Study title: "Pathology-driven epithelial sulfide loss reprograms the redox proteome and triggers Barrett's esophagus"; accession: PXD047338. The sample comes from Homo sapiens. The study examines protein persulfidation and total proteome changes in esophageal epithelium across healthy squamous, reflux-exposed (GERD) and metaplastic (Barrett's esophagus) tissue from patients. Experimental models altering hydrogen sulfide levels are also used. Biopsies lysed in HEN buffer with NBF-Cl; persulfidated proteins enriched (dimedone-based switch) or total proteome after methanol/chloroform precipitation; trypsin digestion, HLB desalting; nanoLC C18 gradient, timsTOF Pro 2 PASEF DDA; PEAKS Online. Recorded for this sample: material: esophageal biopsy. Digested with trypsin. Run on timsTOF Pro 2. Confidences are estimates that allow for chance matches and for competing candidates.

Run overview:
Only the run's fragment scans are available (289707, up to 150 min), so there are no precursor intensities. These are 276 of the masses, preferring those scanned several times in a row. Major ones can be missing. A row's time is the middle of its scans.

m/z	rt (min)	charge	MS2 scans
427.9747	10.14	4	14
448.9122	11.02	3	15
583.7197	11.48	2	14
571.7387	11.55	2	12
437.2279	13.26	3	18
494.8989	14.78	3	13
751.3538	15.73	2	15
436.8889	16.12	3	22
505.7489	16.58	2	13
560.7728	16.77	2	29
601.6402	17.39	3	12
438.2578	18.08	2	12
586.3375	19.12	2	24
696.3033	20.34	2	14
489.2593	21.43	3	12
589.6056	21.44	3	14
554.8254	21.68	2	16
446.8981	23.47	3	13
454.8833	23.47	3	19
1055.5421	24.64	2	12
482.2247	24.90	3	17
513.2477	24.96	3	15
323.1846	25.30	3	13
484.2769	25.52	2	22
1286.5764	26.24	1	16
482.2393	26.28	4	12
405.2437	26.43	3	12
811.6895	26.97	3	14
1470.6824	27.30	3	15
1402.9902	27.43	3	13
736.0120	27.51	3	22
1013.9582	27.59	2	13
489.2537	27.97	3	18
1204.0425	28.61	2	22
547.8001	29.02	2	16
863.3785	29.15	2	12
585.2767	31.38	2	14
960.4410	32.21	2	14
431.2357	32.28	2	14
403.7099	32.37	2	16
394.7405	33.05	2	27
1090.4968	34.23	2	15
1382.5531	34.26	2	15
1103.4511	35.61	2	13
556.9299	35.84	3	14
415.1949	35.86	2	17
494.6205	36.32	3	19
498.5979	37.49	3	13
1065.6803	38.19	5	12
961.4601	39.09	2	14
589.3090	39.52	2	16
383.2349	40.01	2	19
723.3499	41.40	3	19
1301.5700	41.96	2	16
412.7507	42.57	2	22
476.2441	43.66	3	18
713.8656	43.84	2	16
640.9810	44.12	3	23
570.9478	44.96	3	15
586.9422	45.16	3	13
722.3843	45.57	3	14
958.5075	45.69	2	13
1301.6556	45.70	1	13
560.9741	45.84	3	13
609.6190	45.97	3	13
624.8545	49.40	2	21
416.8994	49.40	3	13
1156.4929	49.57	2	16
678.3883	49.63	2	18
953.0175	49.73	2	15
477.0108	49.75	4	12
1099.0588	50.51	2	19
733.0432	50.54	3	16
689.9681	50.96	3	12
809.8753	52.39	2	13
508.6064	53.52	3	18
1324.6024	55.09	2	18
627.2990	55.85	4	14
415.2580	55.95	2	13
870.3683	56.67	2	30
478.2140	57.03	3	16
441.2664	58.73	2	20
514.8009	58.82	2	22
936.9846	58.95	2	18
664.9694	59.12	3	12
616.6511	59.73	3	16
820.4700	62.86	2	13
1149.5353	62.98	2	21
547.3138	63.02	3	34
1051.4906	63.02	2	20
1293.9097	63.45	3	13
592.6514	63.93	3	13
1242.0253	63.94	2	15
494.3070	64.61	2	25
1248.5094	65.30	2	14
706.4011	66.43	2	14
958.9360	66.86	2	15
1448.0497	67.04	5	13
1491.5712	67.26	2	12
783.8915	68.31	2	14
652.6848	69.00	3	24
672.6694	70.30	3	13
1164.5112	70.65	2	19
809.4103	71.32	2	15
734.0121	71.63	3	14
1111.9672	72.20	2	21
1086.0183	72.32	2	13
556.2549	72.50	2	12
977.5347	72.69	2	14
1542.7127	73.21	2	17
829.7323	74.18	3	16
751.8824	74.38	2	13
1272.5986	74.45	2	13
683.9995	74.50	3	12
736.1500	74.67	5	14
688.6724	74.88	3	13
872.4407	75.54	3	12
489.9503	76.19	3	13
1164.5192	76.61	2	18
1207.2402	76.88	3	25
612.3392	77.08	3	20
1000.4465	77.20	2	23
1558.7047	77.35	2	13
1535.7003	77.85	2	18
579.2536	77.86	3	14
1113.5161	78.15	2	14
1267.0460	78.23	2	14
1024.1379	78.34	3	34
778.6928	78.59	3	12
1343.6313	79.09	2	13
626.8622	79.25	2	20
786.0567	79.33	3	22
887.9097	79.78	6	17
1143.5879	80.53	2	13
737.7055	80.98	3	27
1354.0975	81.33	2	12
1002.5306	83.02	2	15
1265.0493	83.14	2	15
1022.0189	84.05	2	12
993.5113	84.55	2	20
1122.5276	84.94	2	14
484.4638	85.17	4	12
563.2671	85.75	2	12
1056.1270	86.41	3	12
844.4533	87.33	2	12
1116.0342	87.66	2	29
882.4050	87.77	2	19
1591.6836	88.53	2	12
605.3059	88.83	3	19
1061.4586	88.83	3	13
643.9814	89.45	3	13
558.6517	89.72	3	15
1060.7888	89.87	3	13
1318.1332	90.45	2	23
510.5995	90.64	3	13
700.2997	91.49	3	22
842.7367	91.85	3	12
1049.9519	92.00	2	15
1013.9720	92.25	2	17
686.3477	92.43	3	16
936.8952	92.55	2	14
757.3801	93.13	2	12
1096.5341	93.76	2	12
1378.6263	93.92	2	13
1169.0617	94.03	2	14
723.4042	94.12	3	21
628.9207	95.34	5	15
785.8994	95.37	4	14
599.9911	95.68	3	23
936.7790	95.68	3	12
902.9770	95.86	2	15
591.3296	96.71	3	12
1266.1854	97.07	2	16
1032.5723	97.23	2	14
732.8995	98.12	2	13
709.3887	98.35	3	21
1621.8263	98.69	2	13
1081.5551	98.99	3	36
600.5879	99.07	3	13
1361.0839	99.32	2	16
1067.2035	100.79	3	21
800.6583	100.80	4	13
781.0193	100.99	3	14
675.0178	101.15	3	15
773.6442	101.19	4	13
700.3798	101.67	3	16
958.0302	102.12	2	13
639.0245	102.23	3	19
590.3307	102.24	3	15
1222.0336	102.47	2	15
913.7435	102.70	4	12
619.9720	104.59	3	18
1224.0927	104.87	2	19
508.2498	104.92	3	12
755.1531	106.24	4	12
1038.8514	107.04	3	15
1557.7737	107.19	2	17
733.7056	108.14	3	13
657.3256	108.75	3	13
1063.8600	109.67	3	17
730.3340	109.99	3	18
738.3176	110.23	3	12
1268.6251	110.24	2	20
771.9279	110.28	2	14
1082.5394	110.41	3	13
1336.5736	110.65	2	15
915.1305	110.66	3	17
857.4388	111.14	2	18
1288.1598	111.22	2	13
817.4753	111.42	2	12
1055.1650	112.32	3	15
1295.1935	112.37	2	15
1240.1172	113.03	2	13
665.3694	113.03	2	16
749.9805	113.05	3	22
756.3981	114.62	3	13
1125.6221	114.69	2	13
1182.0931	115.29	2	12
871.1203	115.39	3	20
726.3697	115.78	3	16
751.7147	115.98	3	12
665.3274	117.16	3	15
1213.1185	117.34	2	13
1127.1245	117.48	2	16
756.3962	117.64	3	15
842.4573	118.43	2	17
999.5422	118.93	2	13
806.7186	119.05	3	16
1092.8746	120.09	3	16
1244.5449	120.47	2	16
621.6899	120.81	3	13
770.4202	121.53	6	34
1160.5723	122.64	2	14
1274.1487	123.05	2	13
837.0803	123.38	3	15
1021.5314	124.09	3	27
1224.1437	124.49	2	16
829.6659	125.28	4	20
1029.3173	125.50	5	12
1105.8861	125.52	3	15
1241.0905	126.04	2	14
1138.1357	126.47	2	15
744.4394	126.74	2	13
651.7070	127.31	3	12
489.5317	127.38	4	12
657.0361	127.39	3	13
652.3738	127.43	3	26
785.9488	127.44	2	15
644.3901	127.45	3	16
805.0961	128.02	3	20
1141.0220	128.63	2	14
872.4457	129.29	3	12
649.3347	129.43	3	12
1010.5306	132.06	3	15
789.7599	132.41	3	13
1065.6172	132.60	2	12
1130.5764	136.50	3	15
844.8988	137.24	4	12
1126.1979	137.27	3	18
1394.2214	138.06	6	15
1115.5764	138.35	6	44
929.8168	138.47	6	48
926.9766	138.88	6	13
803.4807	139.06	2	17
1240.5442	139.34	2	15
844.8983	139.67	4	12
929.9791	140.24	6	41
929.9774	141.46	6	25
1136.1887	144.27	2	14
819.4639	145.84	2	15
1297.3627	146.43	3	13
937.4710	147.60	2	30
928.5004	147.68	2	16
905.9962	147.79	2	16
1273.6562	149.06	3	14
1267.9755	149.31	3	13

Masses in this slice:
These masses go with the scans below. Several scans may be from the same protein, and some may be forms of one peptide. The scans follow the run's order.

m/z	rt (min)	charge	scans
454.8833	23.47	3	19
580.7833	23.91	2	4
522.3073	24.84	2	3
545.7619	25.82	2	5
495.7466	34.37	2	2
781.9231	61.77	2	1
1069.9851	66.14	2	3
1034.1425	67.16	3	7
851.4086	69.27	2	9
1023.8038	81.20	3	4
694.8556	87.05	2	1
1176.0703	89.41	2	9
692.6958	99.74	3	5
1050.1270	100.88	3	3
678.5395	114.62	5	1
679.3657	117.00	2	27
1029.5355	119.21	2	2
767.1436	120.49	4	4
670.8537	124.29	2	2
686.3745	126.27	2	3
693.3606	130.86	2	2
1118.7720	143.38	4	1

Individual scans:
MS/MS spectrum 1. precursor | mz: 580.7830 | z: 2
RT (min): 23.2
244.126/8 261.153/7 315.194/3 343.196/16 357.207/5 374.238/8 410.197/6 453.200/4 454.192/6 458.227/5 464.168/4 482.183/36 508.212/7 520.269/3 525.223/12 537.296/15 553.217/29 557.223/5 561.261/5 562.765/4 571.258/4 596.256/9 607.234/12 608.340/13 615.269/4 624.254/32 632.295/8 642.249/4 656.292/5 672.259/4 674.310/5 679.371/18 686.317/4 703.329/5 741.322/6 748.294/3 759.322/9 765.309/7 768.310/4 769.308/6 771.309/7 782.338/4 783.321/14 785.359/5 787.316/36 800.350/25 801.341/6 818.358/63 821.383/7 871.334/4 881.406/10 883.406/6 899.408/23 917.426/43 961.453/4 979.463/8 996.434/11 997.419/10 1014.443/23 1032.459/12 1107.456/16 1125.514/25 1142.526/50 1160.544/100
Ion assignments:
- 261.153: y2 +NK
- 374.238: y3 +L
- 537.296: y4 +Y
- 608.340: y5 +A
- 679.371: y6 +A
- 818.358: y7 +D(+23.96)
- 917.426: y8 +V
- 1032.459: y9 +D
- 244.126: b2 +KD
- 343.196: b3 +V
- 482.183: b4 +D(+23.96)
- 553.217: b5 +A
- 624.254: b6 +A
- 787.316: b7 +Y
- 1014.443: b9 +LN
- 520.269: y4-17
- 800.350: y7-18
- 899.408: y8-18
- 508.212: y9-17(2+)
- 464.168: b4-18
- 769.308: b7-18
- 996.434: b9-18
- 997.419: b9-17
- 525.223: a5
- 596.256: a6
- 759.322: a7
- 1160.544: precursor
Candidates, best first:
#1 KDVDAAYLNK with an aluminium ion in place of three protons (+23.958 Da); the site is not settled - 90%
Protein: Keratin, type II cytoskeletal 4 (KRT4, P19013) (or a close relative), a common contaminant

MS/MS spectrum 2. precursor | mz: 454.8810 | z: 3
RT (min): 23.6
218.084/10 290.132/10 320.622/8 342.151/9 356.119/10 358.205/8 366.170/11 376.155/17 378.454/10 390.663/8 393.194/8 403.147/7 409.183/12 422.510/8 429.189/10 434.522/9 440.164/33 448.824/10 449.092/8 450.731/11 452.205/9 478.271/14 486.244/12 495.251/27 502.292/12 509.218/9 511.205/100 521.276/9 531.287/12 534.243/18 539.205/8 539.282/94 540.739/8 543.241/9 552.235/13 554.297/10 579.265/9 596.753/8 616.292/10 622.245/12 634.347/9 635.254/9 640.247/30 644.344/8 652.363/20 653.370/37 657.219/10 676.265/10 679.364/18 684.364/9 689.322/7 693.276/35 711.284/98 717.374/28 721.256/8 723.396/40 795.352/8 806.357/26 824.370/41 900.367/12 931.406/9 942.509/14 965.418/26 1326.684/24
Ion assignments:
- 539.282: y4
- 652.363: y5 +L
- 723.396: y6 +A
- 440.164: b4
- 511.205: b5 +A
- 640.247: b6 +E
- 320.622: b6(2+)
- 711.284: b7 +A
- 824.370: b8 +L
- 358.205: y3-18
- 521.276: y4-18
- 634.347: y5-18
- 622.245: b6-18
- 693.276: b7-18
- 806.357: b8-18
Candidates, best first:
#1 SKAEAEALYQTK with an aluminium ion in place of three protons (+23.958 Da); the site is not settled - 40%
Protein: Keratin, type II cytoskeletal 4 (KRT4, P19013) (or a close relative), a common contaminant, if the peptide is right

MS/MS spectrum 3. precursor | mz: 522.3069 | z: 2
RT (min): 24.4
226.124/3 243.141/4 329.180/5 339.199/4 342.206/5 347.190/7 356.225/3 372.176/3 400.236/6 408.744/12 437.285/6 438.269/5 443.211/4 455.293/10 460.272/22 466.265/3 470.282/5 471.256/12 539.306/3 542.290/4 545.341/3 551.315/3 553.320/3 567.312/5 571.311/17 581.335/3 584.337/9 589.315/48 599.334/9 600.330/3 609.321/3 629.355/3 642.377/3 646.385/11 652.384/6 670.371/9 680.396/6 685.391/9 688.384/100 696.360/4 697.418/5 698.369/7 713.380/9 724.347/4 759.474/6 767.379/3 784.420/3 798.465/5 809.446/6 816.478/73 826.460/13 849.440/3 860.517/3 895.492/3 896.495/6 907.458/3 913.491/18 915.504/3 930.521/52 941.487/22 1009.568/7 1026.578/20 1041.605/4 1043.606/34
Ion assignments:
- 347.190: y3 +EAK
- 460.272: y4 +L
- 589.315: y5 +E
- 688.384: y6 +V
- 816.478: y7 +K
- 408.744: y7(2+)
- 930.521: y8 +N
- 356.225: b3 +LNK
- 455.293: b4 +V
- 584.337: b5 +E
- 697.418: b6 +L
- 826.460: b7 +E
- 329.180: y3-18
- 571.311: y5-18
- 670.371: y6-18
- 798.465: y7-18
- 913.491: y8-17
- 339.199: b3-17
- 437.285: b4-18
- 438.269: b4-17
- 567.312: b5-17
- 680.396: b6-17
- 1043.606: precursor
- 243.141: int(NK)
- 372.176: int(ELE)
- 443.211: int(ELEA)
- 471.256: int(NKVE)
Candidates, best first:
#1 LNKVELEAK - 99%
Protein: Keratin, type II cytoskeletal 4 (KRT4, P19013) (or a close relative), a common contaminant

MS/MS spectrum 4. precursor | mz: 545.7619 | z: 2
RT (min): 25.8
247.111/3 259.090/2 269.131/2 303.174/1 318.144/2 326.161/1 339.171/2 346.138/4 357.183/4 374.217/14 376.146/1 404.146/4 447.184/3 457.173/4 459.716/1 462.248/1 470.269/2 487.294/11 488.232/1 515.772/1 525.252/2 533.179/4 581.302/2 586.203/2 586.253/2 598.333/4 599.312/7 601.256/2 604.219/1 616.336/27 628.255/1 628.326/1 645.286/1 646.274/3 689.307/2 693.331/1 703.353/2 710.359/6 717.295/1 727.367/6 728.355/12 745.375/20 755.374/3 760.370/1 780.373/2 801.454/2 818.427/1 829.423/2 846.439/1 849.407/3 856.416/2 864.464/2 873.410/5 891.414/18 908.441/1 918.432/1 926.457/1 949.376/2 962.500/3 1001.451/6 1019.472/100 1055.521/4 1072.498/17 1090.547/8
Ion assignments:
- 303.174: y2 +QR
- 374.217: y3 +A
- 487.294: y4 +I
- 616.336: y5 +E
- 745.375: y6 +E
- 908.441: y7 +Y
- 1019.472: y8 +Q(-17.03)
- 346.138: b3 +AQ(-17.03)Y
- 604.219: b5 +EE
- 717.295: b6 +I
- 357.183: y3-17
- 470.269: y4-17
- 598.333: y5-18
- 599.312: y5-17
- 727.367: y6-18
- 728.355: y6-17
- 891.414: y7-17
- 1001.451: y8-18
- 457.173: b4-18
- 586.203: b5-18
- 318.144: a3
- 689.307: a6
- 259.090: int(EE)
- 533.179: int(Q(-17.03)YEE)
Candidates, best first:
#1 AQ(-17.03)YEEIAQR - 55%
Protein: Keratin, type II cytoskeletal 4 (KRT4, P19013) (or a close relative), a common contaminant, if the peptide is right

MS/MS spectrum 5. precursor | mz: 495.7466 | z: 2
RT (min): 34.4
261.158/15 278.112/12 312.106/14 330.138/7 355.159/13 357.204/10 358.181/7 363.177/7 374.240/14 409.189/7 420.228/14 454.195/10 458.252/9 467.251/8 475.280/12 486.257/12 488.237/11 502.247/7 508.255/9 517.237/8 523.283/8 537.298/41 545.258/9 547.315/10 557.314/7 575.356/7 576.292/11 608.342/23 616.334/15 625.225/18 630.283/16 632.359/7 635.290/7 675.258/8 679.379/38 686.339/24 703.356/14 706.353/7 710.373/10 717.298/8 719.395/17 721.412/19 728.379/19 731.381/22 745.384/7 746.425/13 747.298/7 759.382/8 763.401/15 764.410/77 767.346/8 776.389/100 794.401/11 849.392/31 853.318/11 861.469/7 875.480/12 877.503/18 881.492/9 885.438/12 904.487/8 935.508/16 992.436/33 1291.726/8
Against scan 1, the neutral mass is about 170.07 Da lighter. Shared peaks include that scan's y2, y3, y4, y5 and y6.
Ion assignments:
- 261.158: y2 +NK
- 374.240: y3 +L
- 537.298: y4 +Y
- 608.342: y5 +A
- 679.379: y6 +A
- 776.389: y7 +D(-18.01)
- 454.195: b5
Candidates, best first:
#1 DVD(-18.01)AAYLNK - 70%
#2 D(-18.01)VDAAYLNK - 20%
Same sequence; the site is what is uncertain.
Protein: Keratin, type II cytoskeletal 4 (KRT4, P19013) (or a close relative), a common contaminant

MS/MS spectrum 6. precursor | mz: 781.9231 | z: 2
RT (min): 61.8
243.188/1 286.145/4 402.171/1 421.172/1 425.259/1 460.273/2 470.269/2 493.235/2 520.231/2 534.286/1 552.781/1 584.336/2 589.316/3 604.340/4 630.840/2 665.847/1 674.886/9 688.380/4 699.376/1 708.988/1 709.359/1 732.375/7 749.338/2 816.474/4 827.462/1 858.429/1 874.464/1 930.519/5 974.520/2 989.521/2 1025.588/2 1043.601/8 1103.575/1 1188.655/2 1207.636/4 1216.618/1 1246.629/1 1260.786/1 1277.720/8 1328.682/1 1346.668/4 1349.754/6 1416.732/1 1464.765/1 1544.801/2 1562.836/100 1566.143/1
Compared with scan 3, this peptide measures about 519.23 Da heavier. The peaks in common include scan 3's y4, y5, y6, y7 and y8. Shifted by that mass: that scan's b4 to 974.520 (b9 here), b5 to 1103.575 (b10 here).
Ion assignments:
- 460.273: y4
- 589.316: y5 +E
- 688.380: y6 +V
- 816.474: y7 +K
- 930.519: y8 +N
- 1043.601: y9 +L
- 1277.720: y11 +AY
- 674.886: y12(2+) +A
- 732.375: y13(2+) +D
- 286.145: b3 +VDA
- 520.231: b5 +AY
- 974.520: b9
- 1103.575: b10 +E
- 1416.732: b13 +LEA
- 1025.588: y9-18
- 1188.655: y10-18
- 630.840: y11-17(2+)
- 858.429: b8-17
- 1328.682: b12-17
- 1562.836: precursor
- 421.172: int(DAAY)
Candidates, best first:
#1 VDAAYLNKVELEAK - 99%
Protein: Keratin, type II cytoskeletal 4 (KRT4, P19013) (or a close relative), a common contaminant

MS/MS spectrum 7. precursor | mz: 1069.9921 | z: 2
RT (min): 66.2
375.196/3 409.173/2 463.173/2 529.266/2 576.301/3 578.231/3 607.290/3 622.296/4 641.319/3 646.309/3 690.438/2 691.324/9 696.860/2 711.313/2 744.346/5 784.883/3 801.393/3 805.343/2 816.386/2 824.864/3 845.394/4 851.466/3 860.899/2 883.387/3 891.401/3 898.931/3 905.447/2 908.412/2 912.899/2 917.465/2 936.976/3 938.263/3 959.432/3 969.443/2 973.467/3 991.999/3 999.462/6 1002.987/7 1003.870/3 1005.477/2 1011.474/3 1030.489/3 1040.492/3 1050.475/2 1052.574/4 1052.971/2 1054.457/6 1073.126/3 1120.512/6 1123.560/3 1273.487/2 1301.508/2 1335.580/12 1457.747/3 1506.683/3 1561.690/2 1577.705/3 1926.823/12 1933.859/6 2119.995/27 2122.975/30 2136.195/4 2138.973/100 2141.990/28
Ion assignments:
- 607.290: y6
- 744.346: y7 +H
- 845.394: y8 +T
- 973.467: y9 +Q
- 1335.580: y12 +SQM(+15.99)
- 1577.705: y14 +EL
- 824.864: y15(2+) +A
- 1926.823: y17 +YD
- 691.324: b6
- 816.386: b14(2+)
- 908.412: b16-18(2+)
- 959.432: b17-17(2+)
- 2138.973: precursor
Candidates, best first:
#1 VLYDAELSQM(+15.99)QTHVSDTSV - 99%
Protein: Keratin, type II cytoskeletal 4 (KRT4, P19013) (or a close relative), a common contaminant

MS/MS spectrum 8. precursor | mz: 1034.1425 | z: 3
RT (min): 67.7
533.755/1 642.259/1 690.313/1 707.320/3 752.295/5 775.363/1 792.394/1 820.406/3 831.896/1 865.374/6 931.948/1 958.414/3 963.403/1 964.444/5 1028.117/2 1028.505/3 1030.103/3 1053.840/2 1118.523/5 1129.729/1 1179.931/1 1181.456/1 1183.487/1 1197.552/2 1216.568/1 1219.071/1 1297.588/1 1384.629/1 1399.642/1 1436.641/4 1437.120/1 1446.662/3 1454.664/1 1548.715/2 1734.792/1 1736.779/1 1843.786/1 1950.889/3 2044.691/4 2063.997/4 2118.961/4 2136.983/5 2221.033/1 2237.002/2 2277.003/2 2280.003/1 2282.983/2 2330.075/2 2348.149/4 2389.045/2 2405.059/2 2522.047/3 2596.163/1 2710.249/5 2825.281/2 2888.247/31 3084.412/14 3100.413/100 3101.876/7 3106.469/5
Ion assignments:
- 752.295: y6
- 865.374: y7 +L
- 964.444: y8 +V
- 2888.247: y25
- 1548.715: b13
- 1734.792: b15 +VS
- 1950.889: b17 +DT
- 2136.983: b19 +SV
- 1118.523: b20(2+) +V
- 1436.641: y13-17
- 2280.003: y20-17
- 2118.961: b19-18
- 1454.664: b26-18(2+)
- 3100.413: precursor
Candidates, best first:
#1 VLYDAELSQM(+31.99)QTHVSDTSVVLSM(+15.99)DNNR - 30%
Protein: Keratin, type II cytoskeletal 4 (KRT4, P19013) (or a close relative), a common contaminant, if the peptide is right

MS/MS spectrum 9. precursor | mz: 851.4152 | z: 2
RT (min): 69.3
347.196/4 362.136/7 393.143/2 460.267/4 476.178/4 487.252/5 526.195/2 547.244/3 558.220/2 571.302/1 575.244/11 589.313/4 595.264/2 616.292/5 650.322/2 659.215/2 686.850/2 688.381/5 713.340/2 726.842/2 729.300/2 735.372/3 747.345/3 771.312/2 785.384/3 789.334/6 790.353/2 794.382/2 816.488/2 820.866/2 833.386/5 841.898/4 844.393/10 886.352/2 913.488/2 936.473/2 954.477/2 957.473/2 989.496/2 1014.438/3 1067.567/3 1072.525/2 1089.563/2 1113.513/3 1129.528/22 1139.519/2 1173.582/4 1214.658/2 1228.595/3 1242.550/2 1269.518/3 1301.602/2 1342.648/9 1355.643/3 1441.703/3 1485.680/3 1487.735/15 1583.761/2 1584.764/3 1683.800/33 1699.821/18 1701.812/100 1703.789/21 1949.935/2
Ion assignments: no ion series assigned
Candidates, best first: none found

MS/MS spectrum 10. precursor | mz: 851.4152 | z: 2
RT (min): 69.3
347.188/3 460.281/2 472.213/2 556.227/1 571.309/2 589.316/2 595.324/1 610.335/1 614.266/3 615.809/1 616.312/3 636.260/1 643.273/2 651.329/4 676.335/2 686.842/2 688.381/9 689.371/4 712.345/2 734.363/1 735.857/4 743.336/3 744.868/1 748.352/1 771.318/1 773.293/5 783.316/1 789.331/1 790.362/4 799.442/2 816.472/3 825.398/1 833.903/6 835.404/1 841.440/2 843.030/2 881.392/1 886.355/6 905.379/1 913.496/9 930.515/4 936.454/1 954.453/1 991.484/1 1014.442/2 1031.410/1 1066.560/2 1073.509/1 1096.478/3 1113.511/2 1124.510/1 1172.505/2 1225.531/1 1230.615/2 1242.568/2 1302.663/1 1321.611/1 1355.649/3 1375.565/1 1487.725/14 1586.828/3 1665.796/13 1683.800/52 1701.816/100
Ion assignments: no ion series assigned
Candidates, best first: unassigned

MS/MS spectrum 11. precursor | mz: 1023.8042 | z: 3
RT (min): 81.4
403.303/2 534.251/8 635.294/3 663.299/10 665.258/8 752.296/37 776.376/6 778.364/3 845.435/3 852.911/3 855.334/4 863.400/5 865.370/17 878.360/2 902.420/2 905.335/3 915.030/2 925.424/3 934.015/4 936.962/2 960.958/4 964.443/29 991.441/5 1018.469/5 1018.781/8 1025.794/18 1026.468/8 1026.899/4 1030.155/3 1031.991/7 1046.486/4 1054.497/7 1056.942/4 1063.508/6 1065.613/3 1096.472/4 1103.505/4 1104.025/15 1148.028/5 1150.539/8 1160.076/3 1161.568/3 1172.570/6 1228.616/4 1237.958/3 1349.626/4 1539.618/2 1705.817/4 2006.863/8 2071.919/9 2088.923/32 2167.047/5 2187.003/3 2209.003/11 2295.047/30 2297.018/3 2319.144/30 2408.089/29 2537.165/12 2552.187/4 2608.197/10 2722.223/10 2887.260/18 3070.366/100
Ion assignments:
- 665.258: y5
- 752.296: y6 +S
- 865.370: y7 +L
- 964.443: y8 +V
- 1063.508: y9 +V
- 1150.539: b10
- 2006.863: b18
- 2552.187: b23
- 1046.486: y9-17
- 1349.626: y12-17
- 2088.923: b19-17
- 2187.003: b20-18
Candidates, best first:
#1 VLYDAELSQMQ(+0.98)THVSDTSVVLSM(+15.99)DNNR - 30%
#2 VLYDAELSQ(+0.98)MQTHVSDTSVVLSM(+15.99)DNNR - 25%
#3 VLYDAELSQMQTHVSDTSVVLSM(+15.99)DNNR via the M+1 peak - 25%
Protein: Keratin, type II cytoskeletal 4 (KRT4, P19013) (or a close relative), a common contaminant, if the peptide is right

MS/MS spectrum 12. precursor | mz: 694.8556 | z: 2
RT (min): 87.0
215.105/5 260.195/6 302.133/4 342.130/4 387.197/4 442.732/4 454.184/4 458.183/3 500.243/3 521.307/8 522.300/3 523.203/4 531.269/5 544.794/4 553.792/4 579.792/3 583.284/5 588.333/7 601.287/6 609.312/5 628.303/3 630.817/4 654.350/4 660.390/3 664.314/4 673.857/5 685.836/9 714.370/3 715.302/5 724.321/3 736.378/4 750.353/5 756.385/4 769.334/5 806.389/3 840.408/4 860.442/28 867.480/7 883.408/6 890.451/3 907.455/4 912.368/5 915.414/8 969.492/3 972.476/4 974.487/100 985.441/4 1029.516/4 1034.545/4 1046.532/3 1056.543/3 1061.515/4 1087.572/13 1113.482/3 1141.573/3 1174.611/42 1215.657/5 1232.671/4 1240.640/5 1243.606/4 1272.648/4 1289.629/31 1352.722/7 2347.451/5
Ion assignments:
- 260.195: y2 +LK
- 521.307: y4 +NF
- 860.442: y7 +D(-18.01)EI
- 974.487: y8 +N
- 1087.572: y9 +L
- 1174.611: y10 +S
- 1289.629: y11 +D
- 215.105: b2 +VD
- 302.133: b3 +S
Candidates, best first:
#1 VDSLND(-18.01)EINFLK - 55%
#2 VDSLNDE(-18.01)INFLK - 35%
Same sequence; the site is what is uncertain.
Protein: Keratin, type II cytoskeletal 4 (KRT4, P19013) (or a close relative), a common contaminant

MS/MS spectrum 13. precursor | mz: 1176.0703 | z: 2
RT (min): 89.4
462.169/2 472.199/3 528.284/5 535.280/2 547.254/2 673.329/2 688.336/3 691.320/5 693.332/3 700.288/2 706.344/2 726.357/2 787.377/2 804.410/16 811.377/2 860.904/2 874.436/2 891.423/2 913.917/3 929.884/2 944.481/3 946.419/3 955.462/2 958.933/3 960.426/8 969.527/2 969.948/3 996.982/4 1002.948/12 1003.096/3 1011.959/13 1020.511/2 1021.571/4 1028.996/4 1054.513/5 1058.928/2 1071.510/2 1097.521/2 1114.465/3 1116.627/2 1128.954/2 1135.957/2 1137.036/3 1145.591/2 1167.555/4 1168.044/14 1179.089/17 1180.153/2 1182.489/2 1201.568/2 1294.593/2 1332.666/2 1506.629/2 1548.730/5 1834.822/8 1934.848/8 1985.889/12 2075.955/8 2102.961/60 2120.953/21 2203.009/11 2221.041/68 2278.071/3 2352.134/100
Ion assignments:
- 1332.666: y12
- 691.320: b6
- 804.410: b7 +L
- 891.423: b8 +S
- 1294.593: b11 +QM(+15.99)Q
- 1934.848: b17
- 2120.953: b19 +SV
- 673.329: b6-18
- 958.933: b17-18(2+)
- 1002.948: b18-17(2+)
- 2102.961: b19-18
- 2203.009: b20-17
- 1167.555: precursor-17(2+)
Candidates, best first:
#1 VLYDAELSQM(+15.99)QTHVSDTSVVL - 75%
Protein: Keratin, type II cytoskeletal 4 (KRT4, P19013) (or a close relative), a common contaminant, if the peptide is right

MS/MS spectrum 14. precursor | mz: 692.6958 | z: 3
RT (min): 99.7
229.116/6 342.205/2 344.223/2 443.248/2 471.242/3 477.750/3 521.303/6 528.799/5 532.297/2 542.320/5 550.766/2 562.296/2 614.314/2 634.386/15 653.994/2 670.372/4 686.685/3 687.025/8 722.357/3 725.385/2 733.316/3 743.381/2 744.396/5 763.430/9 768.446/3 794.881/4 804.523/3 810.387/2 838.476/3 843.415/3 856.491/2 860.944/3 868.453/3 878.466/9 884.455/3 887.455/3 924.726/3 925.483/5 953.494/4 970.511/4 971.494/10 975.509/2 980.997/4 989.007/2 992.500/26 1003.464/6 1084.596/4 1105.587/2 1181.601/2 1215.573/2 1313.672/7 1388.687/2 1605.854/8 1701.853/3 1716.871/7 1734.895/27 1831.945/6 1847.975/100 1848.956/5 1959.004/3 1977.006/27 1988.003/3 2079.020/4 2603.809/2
Ion assignments:
- 521.303: y4
- 634.386: y5 +I
- 763.430: y6 +E
- 878.466: y7 +D
- 992.500: y8 +N
- 1105.587: y9 +L
- 1605.854: y14
- 1734.895: y15 +E
- 1847.975: y16 +L
- 1977.006: y17 +E
- 989.007: y17(2+)
- 229.116: b2 +VE
- 342.205: b3 +L
- 471.242: b4 +E
- 670.372: b6 +AK
- 884.455: b8 +VD
- 971.494: b9 +S
- 1084.596: b10 +L
- 1313.672: b12 +ND
- 1388.687: y12-18
- 1716.871: y15-18
- 1959.004: y17-18
- 953.494: b9-18
- 477.750: b9-17(2+)
- 1181.601: b11-17
- 443.248: a4
- 686.685: precursor-18(3+)
- 687.025: precursor-17(3+)
Candidates, best first:
#1 VELEAKVDSLNDEINFLK - 99%
Protein: Keratin, type II cytoskeletal 4 (KRT4, P19013) (or a close relative), a common contaminant

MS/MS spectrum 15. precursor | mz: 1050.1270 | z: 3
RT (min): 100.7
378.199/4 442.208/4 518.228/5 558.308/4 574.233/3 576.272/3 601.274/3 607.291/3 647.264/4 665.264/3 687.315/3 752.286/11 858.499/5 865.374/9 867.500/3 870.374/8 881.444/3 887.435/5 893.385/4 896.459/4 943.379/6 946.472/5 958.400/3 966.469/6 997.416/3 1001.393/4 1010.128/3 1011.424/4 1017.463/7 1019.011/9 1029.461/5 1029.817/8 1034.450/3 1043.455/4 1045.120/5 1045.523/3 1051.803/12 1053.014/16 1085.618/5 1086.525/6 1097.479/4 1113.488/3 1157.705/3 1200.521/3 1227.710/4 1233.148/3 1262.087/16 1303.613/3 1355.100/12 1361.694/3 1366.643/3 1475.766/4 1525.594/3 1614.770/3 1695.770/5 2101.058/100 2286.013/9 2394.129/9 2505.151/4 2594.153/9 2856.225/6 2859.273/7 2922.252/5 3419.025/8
Ion assignments:
- 518.228: y4
- 665.264: y5 +M(+15.99)
- 752.286: y6 +S
- 865.374: y7 +L
- 1366.643: y12
- 1043.455: b18(2+)
- 647.264: y5-18
- 1045.523: y9-18
- 2594.153: y23-64
- 1034.450: b18-18(2+)
- 1017.463: precursor-98(3+)
Candidates, best first:
#1 VLYDAELSQMQTHVS(+79.97)DTSVVLSM(+15.99)DNNR - 30%
#2 VLYDAELSQMQTHVSDTS(+79.97)VVLSM(+15.99)DNNR - 10%
#3 VLYDAELS(+79.97)QMQTHVSDTSVVLSM(+15.99)DNNR - 5%
#4 VLYDAELSQMQT(+79.97)HVSDTSVVLSM(+15.99)DNNR - 5%
Same sequence; the site is what is uncertain.
Protein: Keratin, type II cytoskeletal 4 (KRT4, P19013) (or a close relative), a common contaminant, if the peptide is right

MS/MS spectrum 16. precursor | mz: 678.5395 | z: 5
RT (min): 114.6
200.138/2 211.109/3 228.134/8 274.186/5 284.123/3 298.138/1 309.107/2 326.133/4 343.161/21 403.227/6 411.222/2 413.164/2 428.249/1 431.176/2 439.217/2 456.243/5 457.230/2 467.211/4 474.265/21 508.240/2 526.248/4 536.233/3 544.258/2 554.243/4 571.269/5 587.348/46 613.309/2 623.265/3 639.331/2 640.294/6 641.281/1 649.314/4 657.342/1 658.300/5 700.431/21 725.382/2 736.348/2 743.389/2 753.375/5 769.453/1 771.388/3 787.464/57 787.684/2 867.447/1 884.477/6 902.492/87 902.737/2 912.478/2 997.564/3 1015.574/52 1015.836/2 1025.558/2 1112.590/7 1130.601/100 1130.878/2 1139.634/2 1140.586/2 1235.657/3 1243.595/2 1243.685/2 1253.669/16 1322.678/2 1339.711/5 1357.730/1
Ion assignments:
- 274.186: y2 +VR
- 403.227: y3 +E
- 474.265: y4 +A
- 587.348: y5 +I
- 700.431: y6 +I
- 787.464: y7 +S
- 902.492: y8 +D
- 1015.574: y9 +L
- 1130.601: y10 +D
- 1243.685: y11 +L
- 1357.730: y12 +N
- 769.453: y7-18
- 884.477: y8-18
- 997.564: y9-18
- 1112.590: y10-18
- 1339.711: y12-18
- 200.138: int(NL-28)
- 228.134: int(NL)
- 343.161: int(NLD)
- 431.176: int(DLDS)
- 456.243: int(NLDL)
- 457.230: int(LDLD)
Candidates, best first:
#1 MQTHVSDTSVVLSM(+15.99)DNNRNLDLDSIIAEVR - 55%
#2 M(+15.99)QTHVSDTSVVLSMDNNRNLDLDSIIAEVR - 30%
Same sequence; the site is what is uncertain.
Protein: Keratin, type II cytoskeletal 4 (KRT4, P19013) (or a close relative), a common contaminant

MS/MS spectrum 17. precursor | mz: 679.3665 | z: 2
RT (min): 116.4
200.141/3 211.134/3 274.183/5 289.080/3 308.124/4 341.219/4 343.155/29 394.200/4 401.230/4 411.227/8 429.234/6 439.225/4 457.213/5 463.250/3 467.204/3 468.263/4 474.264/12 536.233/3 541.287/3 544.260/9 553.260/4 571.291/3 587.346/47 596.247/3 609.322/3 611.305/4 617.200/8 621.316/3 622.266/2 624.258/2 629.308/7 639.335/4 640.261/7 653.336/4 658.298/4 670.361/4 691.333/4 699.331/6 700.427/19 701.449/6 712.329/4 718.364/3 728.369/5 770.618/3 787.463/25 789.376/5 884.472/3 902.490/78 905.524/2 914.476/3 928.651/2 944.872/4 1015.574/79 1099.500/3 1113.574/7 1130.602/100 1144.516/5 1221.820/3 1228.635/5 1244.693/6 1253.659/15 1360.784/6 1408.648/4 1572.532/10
Ion assignments:
- 274.183: y2 +VR
- 474.264: y4 +AE
- 587.346: y5 +I
- 700.427: y6 +I
- 787.463: y7 +S
- 902.490: y8 +D
- 1015.574: y9 +L
- 1130.602: y10 +D
- 343.155: b3 +NLD
- 658.298: b6 +LDS
- 884.472: b8 +II
- 1113.574: y10-17
- 439.225: b4-17
- 553.260: b5-18
- 200.141: a2
- 670.361: precursor-18(2+)
- 429.234: int(LDSI)
Candidates, best first:
#1 NLDLDSIIAEVR - 99%
Protein: Keratin, type II cytoskeletal 4 (KRT4, P19013) (or a close relative), a common contaminant

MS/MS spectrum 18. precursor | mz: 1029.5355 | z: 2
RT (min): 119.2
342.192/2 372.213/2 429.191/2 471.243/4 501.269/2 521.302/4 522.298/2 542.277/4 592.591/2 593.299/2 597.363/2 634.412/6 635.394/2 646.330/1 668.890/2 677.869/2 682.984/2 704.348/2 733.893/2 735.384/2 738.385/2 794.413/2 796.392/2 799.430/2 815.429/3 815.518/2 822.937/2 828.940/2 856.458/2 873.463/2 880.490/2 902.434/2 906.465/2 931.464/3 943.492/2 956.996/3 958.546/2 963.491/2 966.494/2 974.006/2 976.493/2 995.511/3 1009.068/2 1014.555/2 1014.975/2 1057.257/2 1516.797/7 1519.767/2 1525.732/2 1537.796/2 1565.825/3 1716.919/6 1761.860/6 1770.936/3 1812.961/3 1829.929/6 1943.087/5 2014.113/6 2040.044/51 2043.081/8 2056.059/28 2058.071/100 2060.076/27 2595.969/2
Ion assignments: no ion series assigned
Candidates, best first: unknown

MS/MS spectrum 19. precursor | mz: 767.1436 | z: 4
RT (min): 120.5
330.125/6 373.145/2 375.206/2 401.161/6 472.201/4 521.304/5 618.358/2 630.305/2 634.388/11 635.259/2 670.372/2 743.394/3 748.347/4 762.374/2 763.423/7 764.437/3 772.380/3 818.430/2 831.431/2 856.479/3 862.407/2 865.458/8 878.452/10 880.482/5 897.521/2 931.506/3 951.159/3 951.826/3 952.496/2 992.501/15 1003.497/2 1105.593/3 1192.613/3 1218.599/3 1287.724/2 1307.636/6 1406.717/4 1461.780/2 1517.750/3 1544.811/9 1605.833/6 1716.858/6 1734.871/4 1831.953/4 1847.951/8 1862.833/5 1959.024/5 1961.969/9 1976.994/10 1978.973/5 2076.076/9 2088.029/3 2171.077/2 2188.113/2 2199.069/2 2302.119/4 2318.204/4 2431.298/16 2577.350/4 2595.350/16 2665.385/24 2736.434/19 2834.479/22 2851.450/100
Against scan 14, this peptide measures about 989.48 Da heavier. The peaks in common include scan 14's y6, y7, y8, y9, y14, y15, y16 and y17. Moved by the same mass: that scan's b2 to 1218.599 (b11 here).
Ion assignments:
- 521.304: y4
- 634.388: y5 +I
- 763.423: y6 +E
- 878.452: y7 +D
- 992.501: y8 +N
- 1105.593: y9 +L
- 1192.613: y10 +S
- 1307.636: y11 +D
- 1406.717: y12 +V
- 1605.833: y14 +AK
- 1734.871: y15 +E
- 1847.951: y16 +L
- 1976.994: y17 +E
- 2076.076: y18 +V
- 2318.204: y20 +NK
- 2431.298: y21 +L
- 865.458: y22(3+) +Y
- 2665.385: y23 +A
- 2736.434: y24 +A
- 2851.450: y25 +D
- 951.159: y25(3+)
- 330.125: b3 +DVD
- 401.161: b4 +A
- 472.201: b5 +A
- 635.259: b6 +Y
- 748.347: b7 +L
- 1218.599: b11
- 2188.113: b20
- 1517.750: y13-17
- 1716.858: y15-18
- 1959.024: y17-18
- 2577.350: y22-17
- 2171.077: b20-17
Candidates, best first:
#1 DVDAAYLNKVELEAKVDSLNDEINFLK - 99%
Protein: Keratin, type II cytoskeletal 4 (KRT4, P19013) (or a close relative), a common contaminant

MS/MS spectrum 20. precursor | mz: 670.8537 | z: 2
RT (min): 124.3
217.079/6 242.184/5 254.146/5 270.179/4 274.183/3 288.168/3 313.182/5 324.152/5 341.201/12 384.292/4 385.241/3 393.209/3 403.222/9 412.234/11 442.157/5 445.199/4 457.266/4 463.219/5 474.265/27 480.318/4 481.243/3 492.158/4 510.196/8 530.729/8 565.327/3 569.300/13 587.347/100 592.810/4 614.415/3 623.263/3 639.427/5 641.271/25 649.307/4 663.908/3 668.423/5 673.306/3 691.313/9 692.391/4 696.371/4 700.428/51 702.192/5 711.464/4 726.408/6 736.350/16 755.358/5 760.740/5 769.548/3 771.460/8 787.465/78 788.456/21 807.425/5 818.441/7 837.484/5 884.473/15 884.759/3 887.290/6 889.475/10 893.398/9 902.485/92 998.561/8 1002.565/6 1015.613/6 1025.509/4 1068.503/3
Compared with scan 17, this peptide measures about 17.03 Da lighter. The peaks in common include scan 17's y2, y4, y5, y6, y7 and y8. Moved by the same mass: scan 17's b6 to 641.271.
Ion assignments:
- 274.183: y2 +VR
- 403.222: y3 +E
- 474.265: y4 +A
- 587.347: y5 +I
- 700.428: y6 +I
- 787.465: y7 +S
- 902.485: y8 +D
- 641.271: b6
- 884.473: y8-18
- 998.561: y9-17
- 623.263: b6-18
- 736.350: b7-18
- 385.241: int(SIIA)
Candidates, best first:
#1 N(-17.03)LDLDSIIAEVR - 70%
Protein: Keratin, type II cytoskeletal 4 (KRT4, P19013) (or a close relative), a common contaminant, if the peptide is right

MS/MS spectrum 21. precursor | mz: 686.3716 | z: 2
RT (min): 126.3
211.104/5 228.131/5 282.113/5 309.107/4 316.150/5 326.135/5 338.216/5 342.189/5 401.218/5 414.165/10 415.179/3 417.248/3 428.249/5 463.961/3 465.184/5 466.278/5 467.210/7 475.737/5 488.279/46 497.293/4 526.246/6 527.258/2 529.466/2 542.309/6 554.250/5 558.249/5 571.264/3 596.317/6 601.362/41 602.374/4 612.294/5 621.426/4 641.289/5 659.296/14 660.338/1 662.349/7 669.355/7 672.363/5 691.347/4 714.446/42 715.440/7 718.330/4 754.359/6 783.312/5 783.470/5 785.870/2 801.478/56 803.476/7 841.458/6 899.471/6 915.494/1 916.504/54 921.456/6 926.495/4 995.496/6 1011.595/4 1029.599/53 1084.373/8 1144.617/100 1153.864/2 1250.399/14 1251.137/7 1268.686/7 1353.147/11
Against scan 17, the neutral mass is about 14.01 Da heavier. Moved by the same mass: that scan's y4 to 488.279, y5 to 601.362, y6 to 714.446, y7 to 801.478, y8 to 916.504.
Ion assignments:
- 417.248: y3 +E(+14.02)VR
- 488.279: y4 +A
- 601.362: y5 +I
- 714.446: y6 +I
- 801.478: y7 +S
- 916.504: y8 +D
- 1029.599: y9 +L
- 1144.617: y10 +D
- 228.131: b2 +NL
- 571.264: b5 +DLD
- 783.470: y7-18
- 899.471: y8-17
- 211.104: b2-17
- 326.135: b3-17
- 554.250: b5-17
- 754.359: b7-17
- 316.150: int(LDS)
Candidates, best first:
#1 NLDLDSIIAE(+14.02)VR - 75%
#2 NLDLDSIIAEVR(+14.02) - 15%
Same sequence; the site is what is uncertain.
Protein: Keratin, type II cytoskeletal 4 (KRT4, P19013) (or a close relative), a common contaminant

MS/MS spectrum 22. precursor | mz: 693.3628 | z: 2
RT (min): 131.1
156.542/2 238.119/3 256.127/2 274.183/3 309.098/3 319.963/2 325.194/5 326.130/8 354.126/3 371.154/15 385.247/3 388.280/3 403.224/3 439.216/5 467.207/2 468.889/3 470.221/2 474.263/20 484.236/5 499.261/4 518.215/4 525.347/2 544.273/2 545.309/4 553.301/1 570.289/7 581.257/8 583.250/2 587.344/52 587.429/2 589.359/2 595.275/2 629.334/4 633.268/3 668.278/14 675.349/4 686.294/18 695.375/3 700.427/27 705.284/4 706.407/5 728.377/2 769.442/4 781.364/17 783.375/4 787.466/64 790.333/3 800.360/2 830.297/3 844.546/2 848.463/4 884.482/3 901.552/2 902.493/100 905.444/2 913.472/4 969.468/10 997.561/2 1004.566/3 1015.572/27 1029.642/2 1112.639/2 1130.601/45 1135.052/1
Against scan 17, this peptide measures about 27.99 Da heavier. Recurring here: that scan's y2, y4, y5, y6, y7, y8, y9 and y10. Shifted by that mass: that scan's b3 to 371.154, b6 to 686.294.
Ion assignments:
- 274.183: y2 +VR
- 403.224: y3 +E
- 474.263: y4 +A
- 587.344: y5 +I
- 700.427: y6 +I
- 787.466: y7 +S
- 902.493: y8 +D
- 1015.572: y9 +L
- 1130.601: y10 +D
- 256.127: b2 +(+27.99)-NL
- 371.154: b3 +D
- 484.236: b4 +L
- 686.294: b6 +DS
- 769.442: y7-18
- 884.482: y8-18
- 997.561: y9-18
- 238.119: b2-18
- 354.126: b3-17
- 467.207: b4-17
- 581.257: b5-18
- 668.278: b6-18
- 781.364: b7-18
Candidates, best first:
#1 (+27.99)-NLDLDSIIAEVR - 90%
Protein: Keratin, type II cytoskeletal 4 (KRT4, P19013) (or a close relative), a common contaminant

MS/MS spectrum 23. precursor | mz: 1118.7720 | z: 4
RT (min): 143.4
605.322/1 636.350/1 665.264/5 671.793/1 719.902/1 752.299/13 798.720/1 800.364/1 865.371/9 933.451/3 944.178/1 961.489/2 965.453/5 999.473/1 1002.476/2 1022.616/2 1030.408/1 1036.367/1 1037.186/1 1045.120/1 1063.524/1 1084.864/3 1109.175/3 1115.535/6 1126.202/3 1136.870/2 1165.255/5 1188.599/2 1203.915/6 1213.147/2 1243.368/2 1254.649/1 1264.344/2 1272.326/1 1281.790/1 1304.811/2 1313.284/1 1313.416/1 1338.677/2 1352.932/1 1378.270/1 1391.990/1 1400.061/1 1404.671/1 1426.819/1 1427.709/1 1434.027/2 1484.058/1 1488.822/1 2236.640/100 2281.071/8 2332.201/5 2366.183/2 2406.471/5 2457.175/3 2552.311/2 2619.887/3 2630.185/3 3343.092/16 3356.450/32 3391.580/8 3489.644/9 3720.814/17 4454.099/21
Ion assignments:
- 665.264: y5
- 752.299: y6 +S
- 865.371: y7 +L
- 1063.524: y9 +VV
- 798.720: y21(3+)
- 3720.814: b33
- 3391.580: b30-18
Candidates, best first:
#1 VDSLNDEINFLKVLYDAELSQM(+15.99)QTHVSDTSVVLSM(+15.99)DNNR - 60%
Protein: Keratin, type II cytoskeletal 4 (KRT4, P19013) (or a close relative), a common contaminant, if the peptide is right

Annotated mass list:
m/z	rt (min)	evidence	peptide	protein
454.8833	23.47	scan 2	SKAEAEALYQTK and an aluminium ion in place of three protons (+23.958 Da), position not fixed by the fragments (only a guess)	KRT4 (or a close relative), a contaminant, if the peptide is right
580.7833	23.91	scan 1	KDVDAAYLNK with an aluminium ion in place of three protons (+23.958 Da); the site is not settled	KRT4 (or a close relative), a contaminant
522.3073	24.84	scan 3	LNKVELEAK	KRT4 (or a close relative), a contaminant
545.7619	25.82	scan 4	AQ(-17.03)YEEIAQR (uncertain)	KRT4 (or a close relative), a contaminant, if the peptide is right
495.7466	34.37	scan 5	DVD(-18.01)AAYLNK (site uncertain)	KRT4 (or a close relative), a contaminant
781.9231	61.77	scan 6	VDAAYLNKVELEAK	KRT4 (or a close relative), a contaminant
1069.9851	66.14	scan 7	VLYDAELSQM(+15.99)QTHVSDTSV	KRT4 (or a close relative), a contaminant
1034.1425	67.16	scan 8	VLYDAELSQM(+31.99)QTHVSDTSVVLSM(+15.99)DNNR (only a guess)	KRT4 (or a close relative), a contaminant, if the peptide is right
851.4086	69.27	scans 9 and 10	no label	-
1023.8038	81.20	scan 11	VLYDAELSQMQ(+0.98)THVSDTSVVLSM(+15.99)DNNR (only a guess)	KRT4 (or a close relative), a contaminant, if the peptide is right
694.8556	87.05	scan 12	VDSLND(-18.01)EINFLK (site uncertain)	KRT4 (or a close relative), a contaminant
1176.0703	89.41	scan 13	VLYDAELSQM(+15.99)QTHVSDTSVVL (uncertain)	KRT4 (or a close relative), a contaminant, if the peptide is right
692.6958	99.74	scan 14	VELEAKVDSLNDEINFLK	KRT4 (or a close relative), a contaminant
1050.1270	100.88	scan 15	VLYDAELSQMQTHVS(+79.97)DTSVVLSM(+15.99)DNNR (only a guess)	KRT4 (or a close relative), a contaminant, if the peptide is right
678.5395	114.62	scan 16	MQTHVSDTSVVLSM(+15.99)DNNRNLDLDSIIAEVR (site uncertain)	KRT4 (or a close relative), a contaminant
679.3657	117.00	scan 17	NLDLDSIIAEVR	KRT4 (or a close relative), a contaminant
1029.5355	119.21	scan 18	no label	-
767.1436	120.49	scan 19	DVDAAYLNKVELEAKVDSLNDEINFLK	KRT4 (or a close relative), a contaminant
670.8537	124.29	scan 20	N(-17.03)LDLDSIIAEVR (uncertain)	KRT4 (or a close relative), a contaminant, if the peptide is right
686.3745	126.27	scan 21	NLDLDSIIAE(+14.02)VR (site uncertain)	KRT4 (or a close relative), a contaminant
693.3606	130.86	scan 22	(+27.99)-NLDLDSIIAEVR	KRT4 (or a close relative), a contaminant
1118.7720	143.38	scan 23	VDSLNDEINFLKVLYDAELSQM(+15.99)QTHVSDTSVVLSM(+15.99)DNNR (uncertain)	KRT4 (or a close relative), a contaminant, if the peptide is right

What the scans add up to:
- Scans 1, 3, 5, 6, 7, 12, 14, 16, 17, 19, 21 and 22: 10 peptides of Keratin, type II cytoskeletal 4 (KRT4, P19013), a common contaminant. These scans cover residues 246-312 of its 520 residues. 1 of the peptides could also come from a close relative. Scans 2, 4, 8, 11, 13, 15, 20 and 23 may belong here too.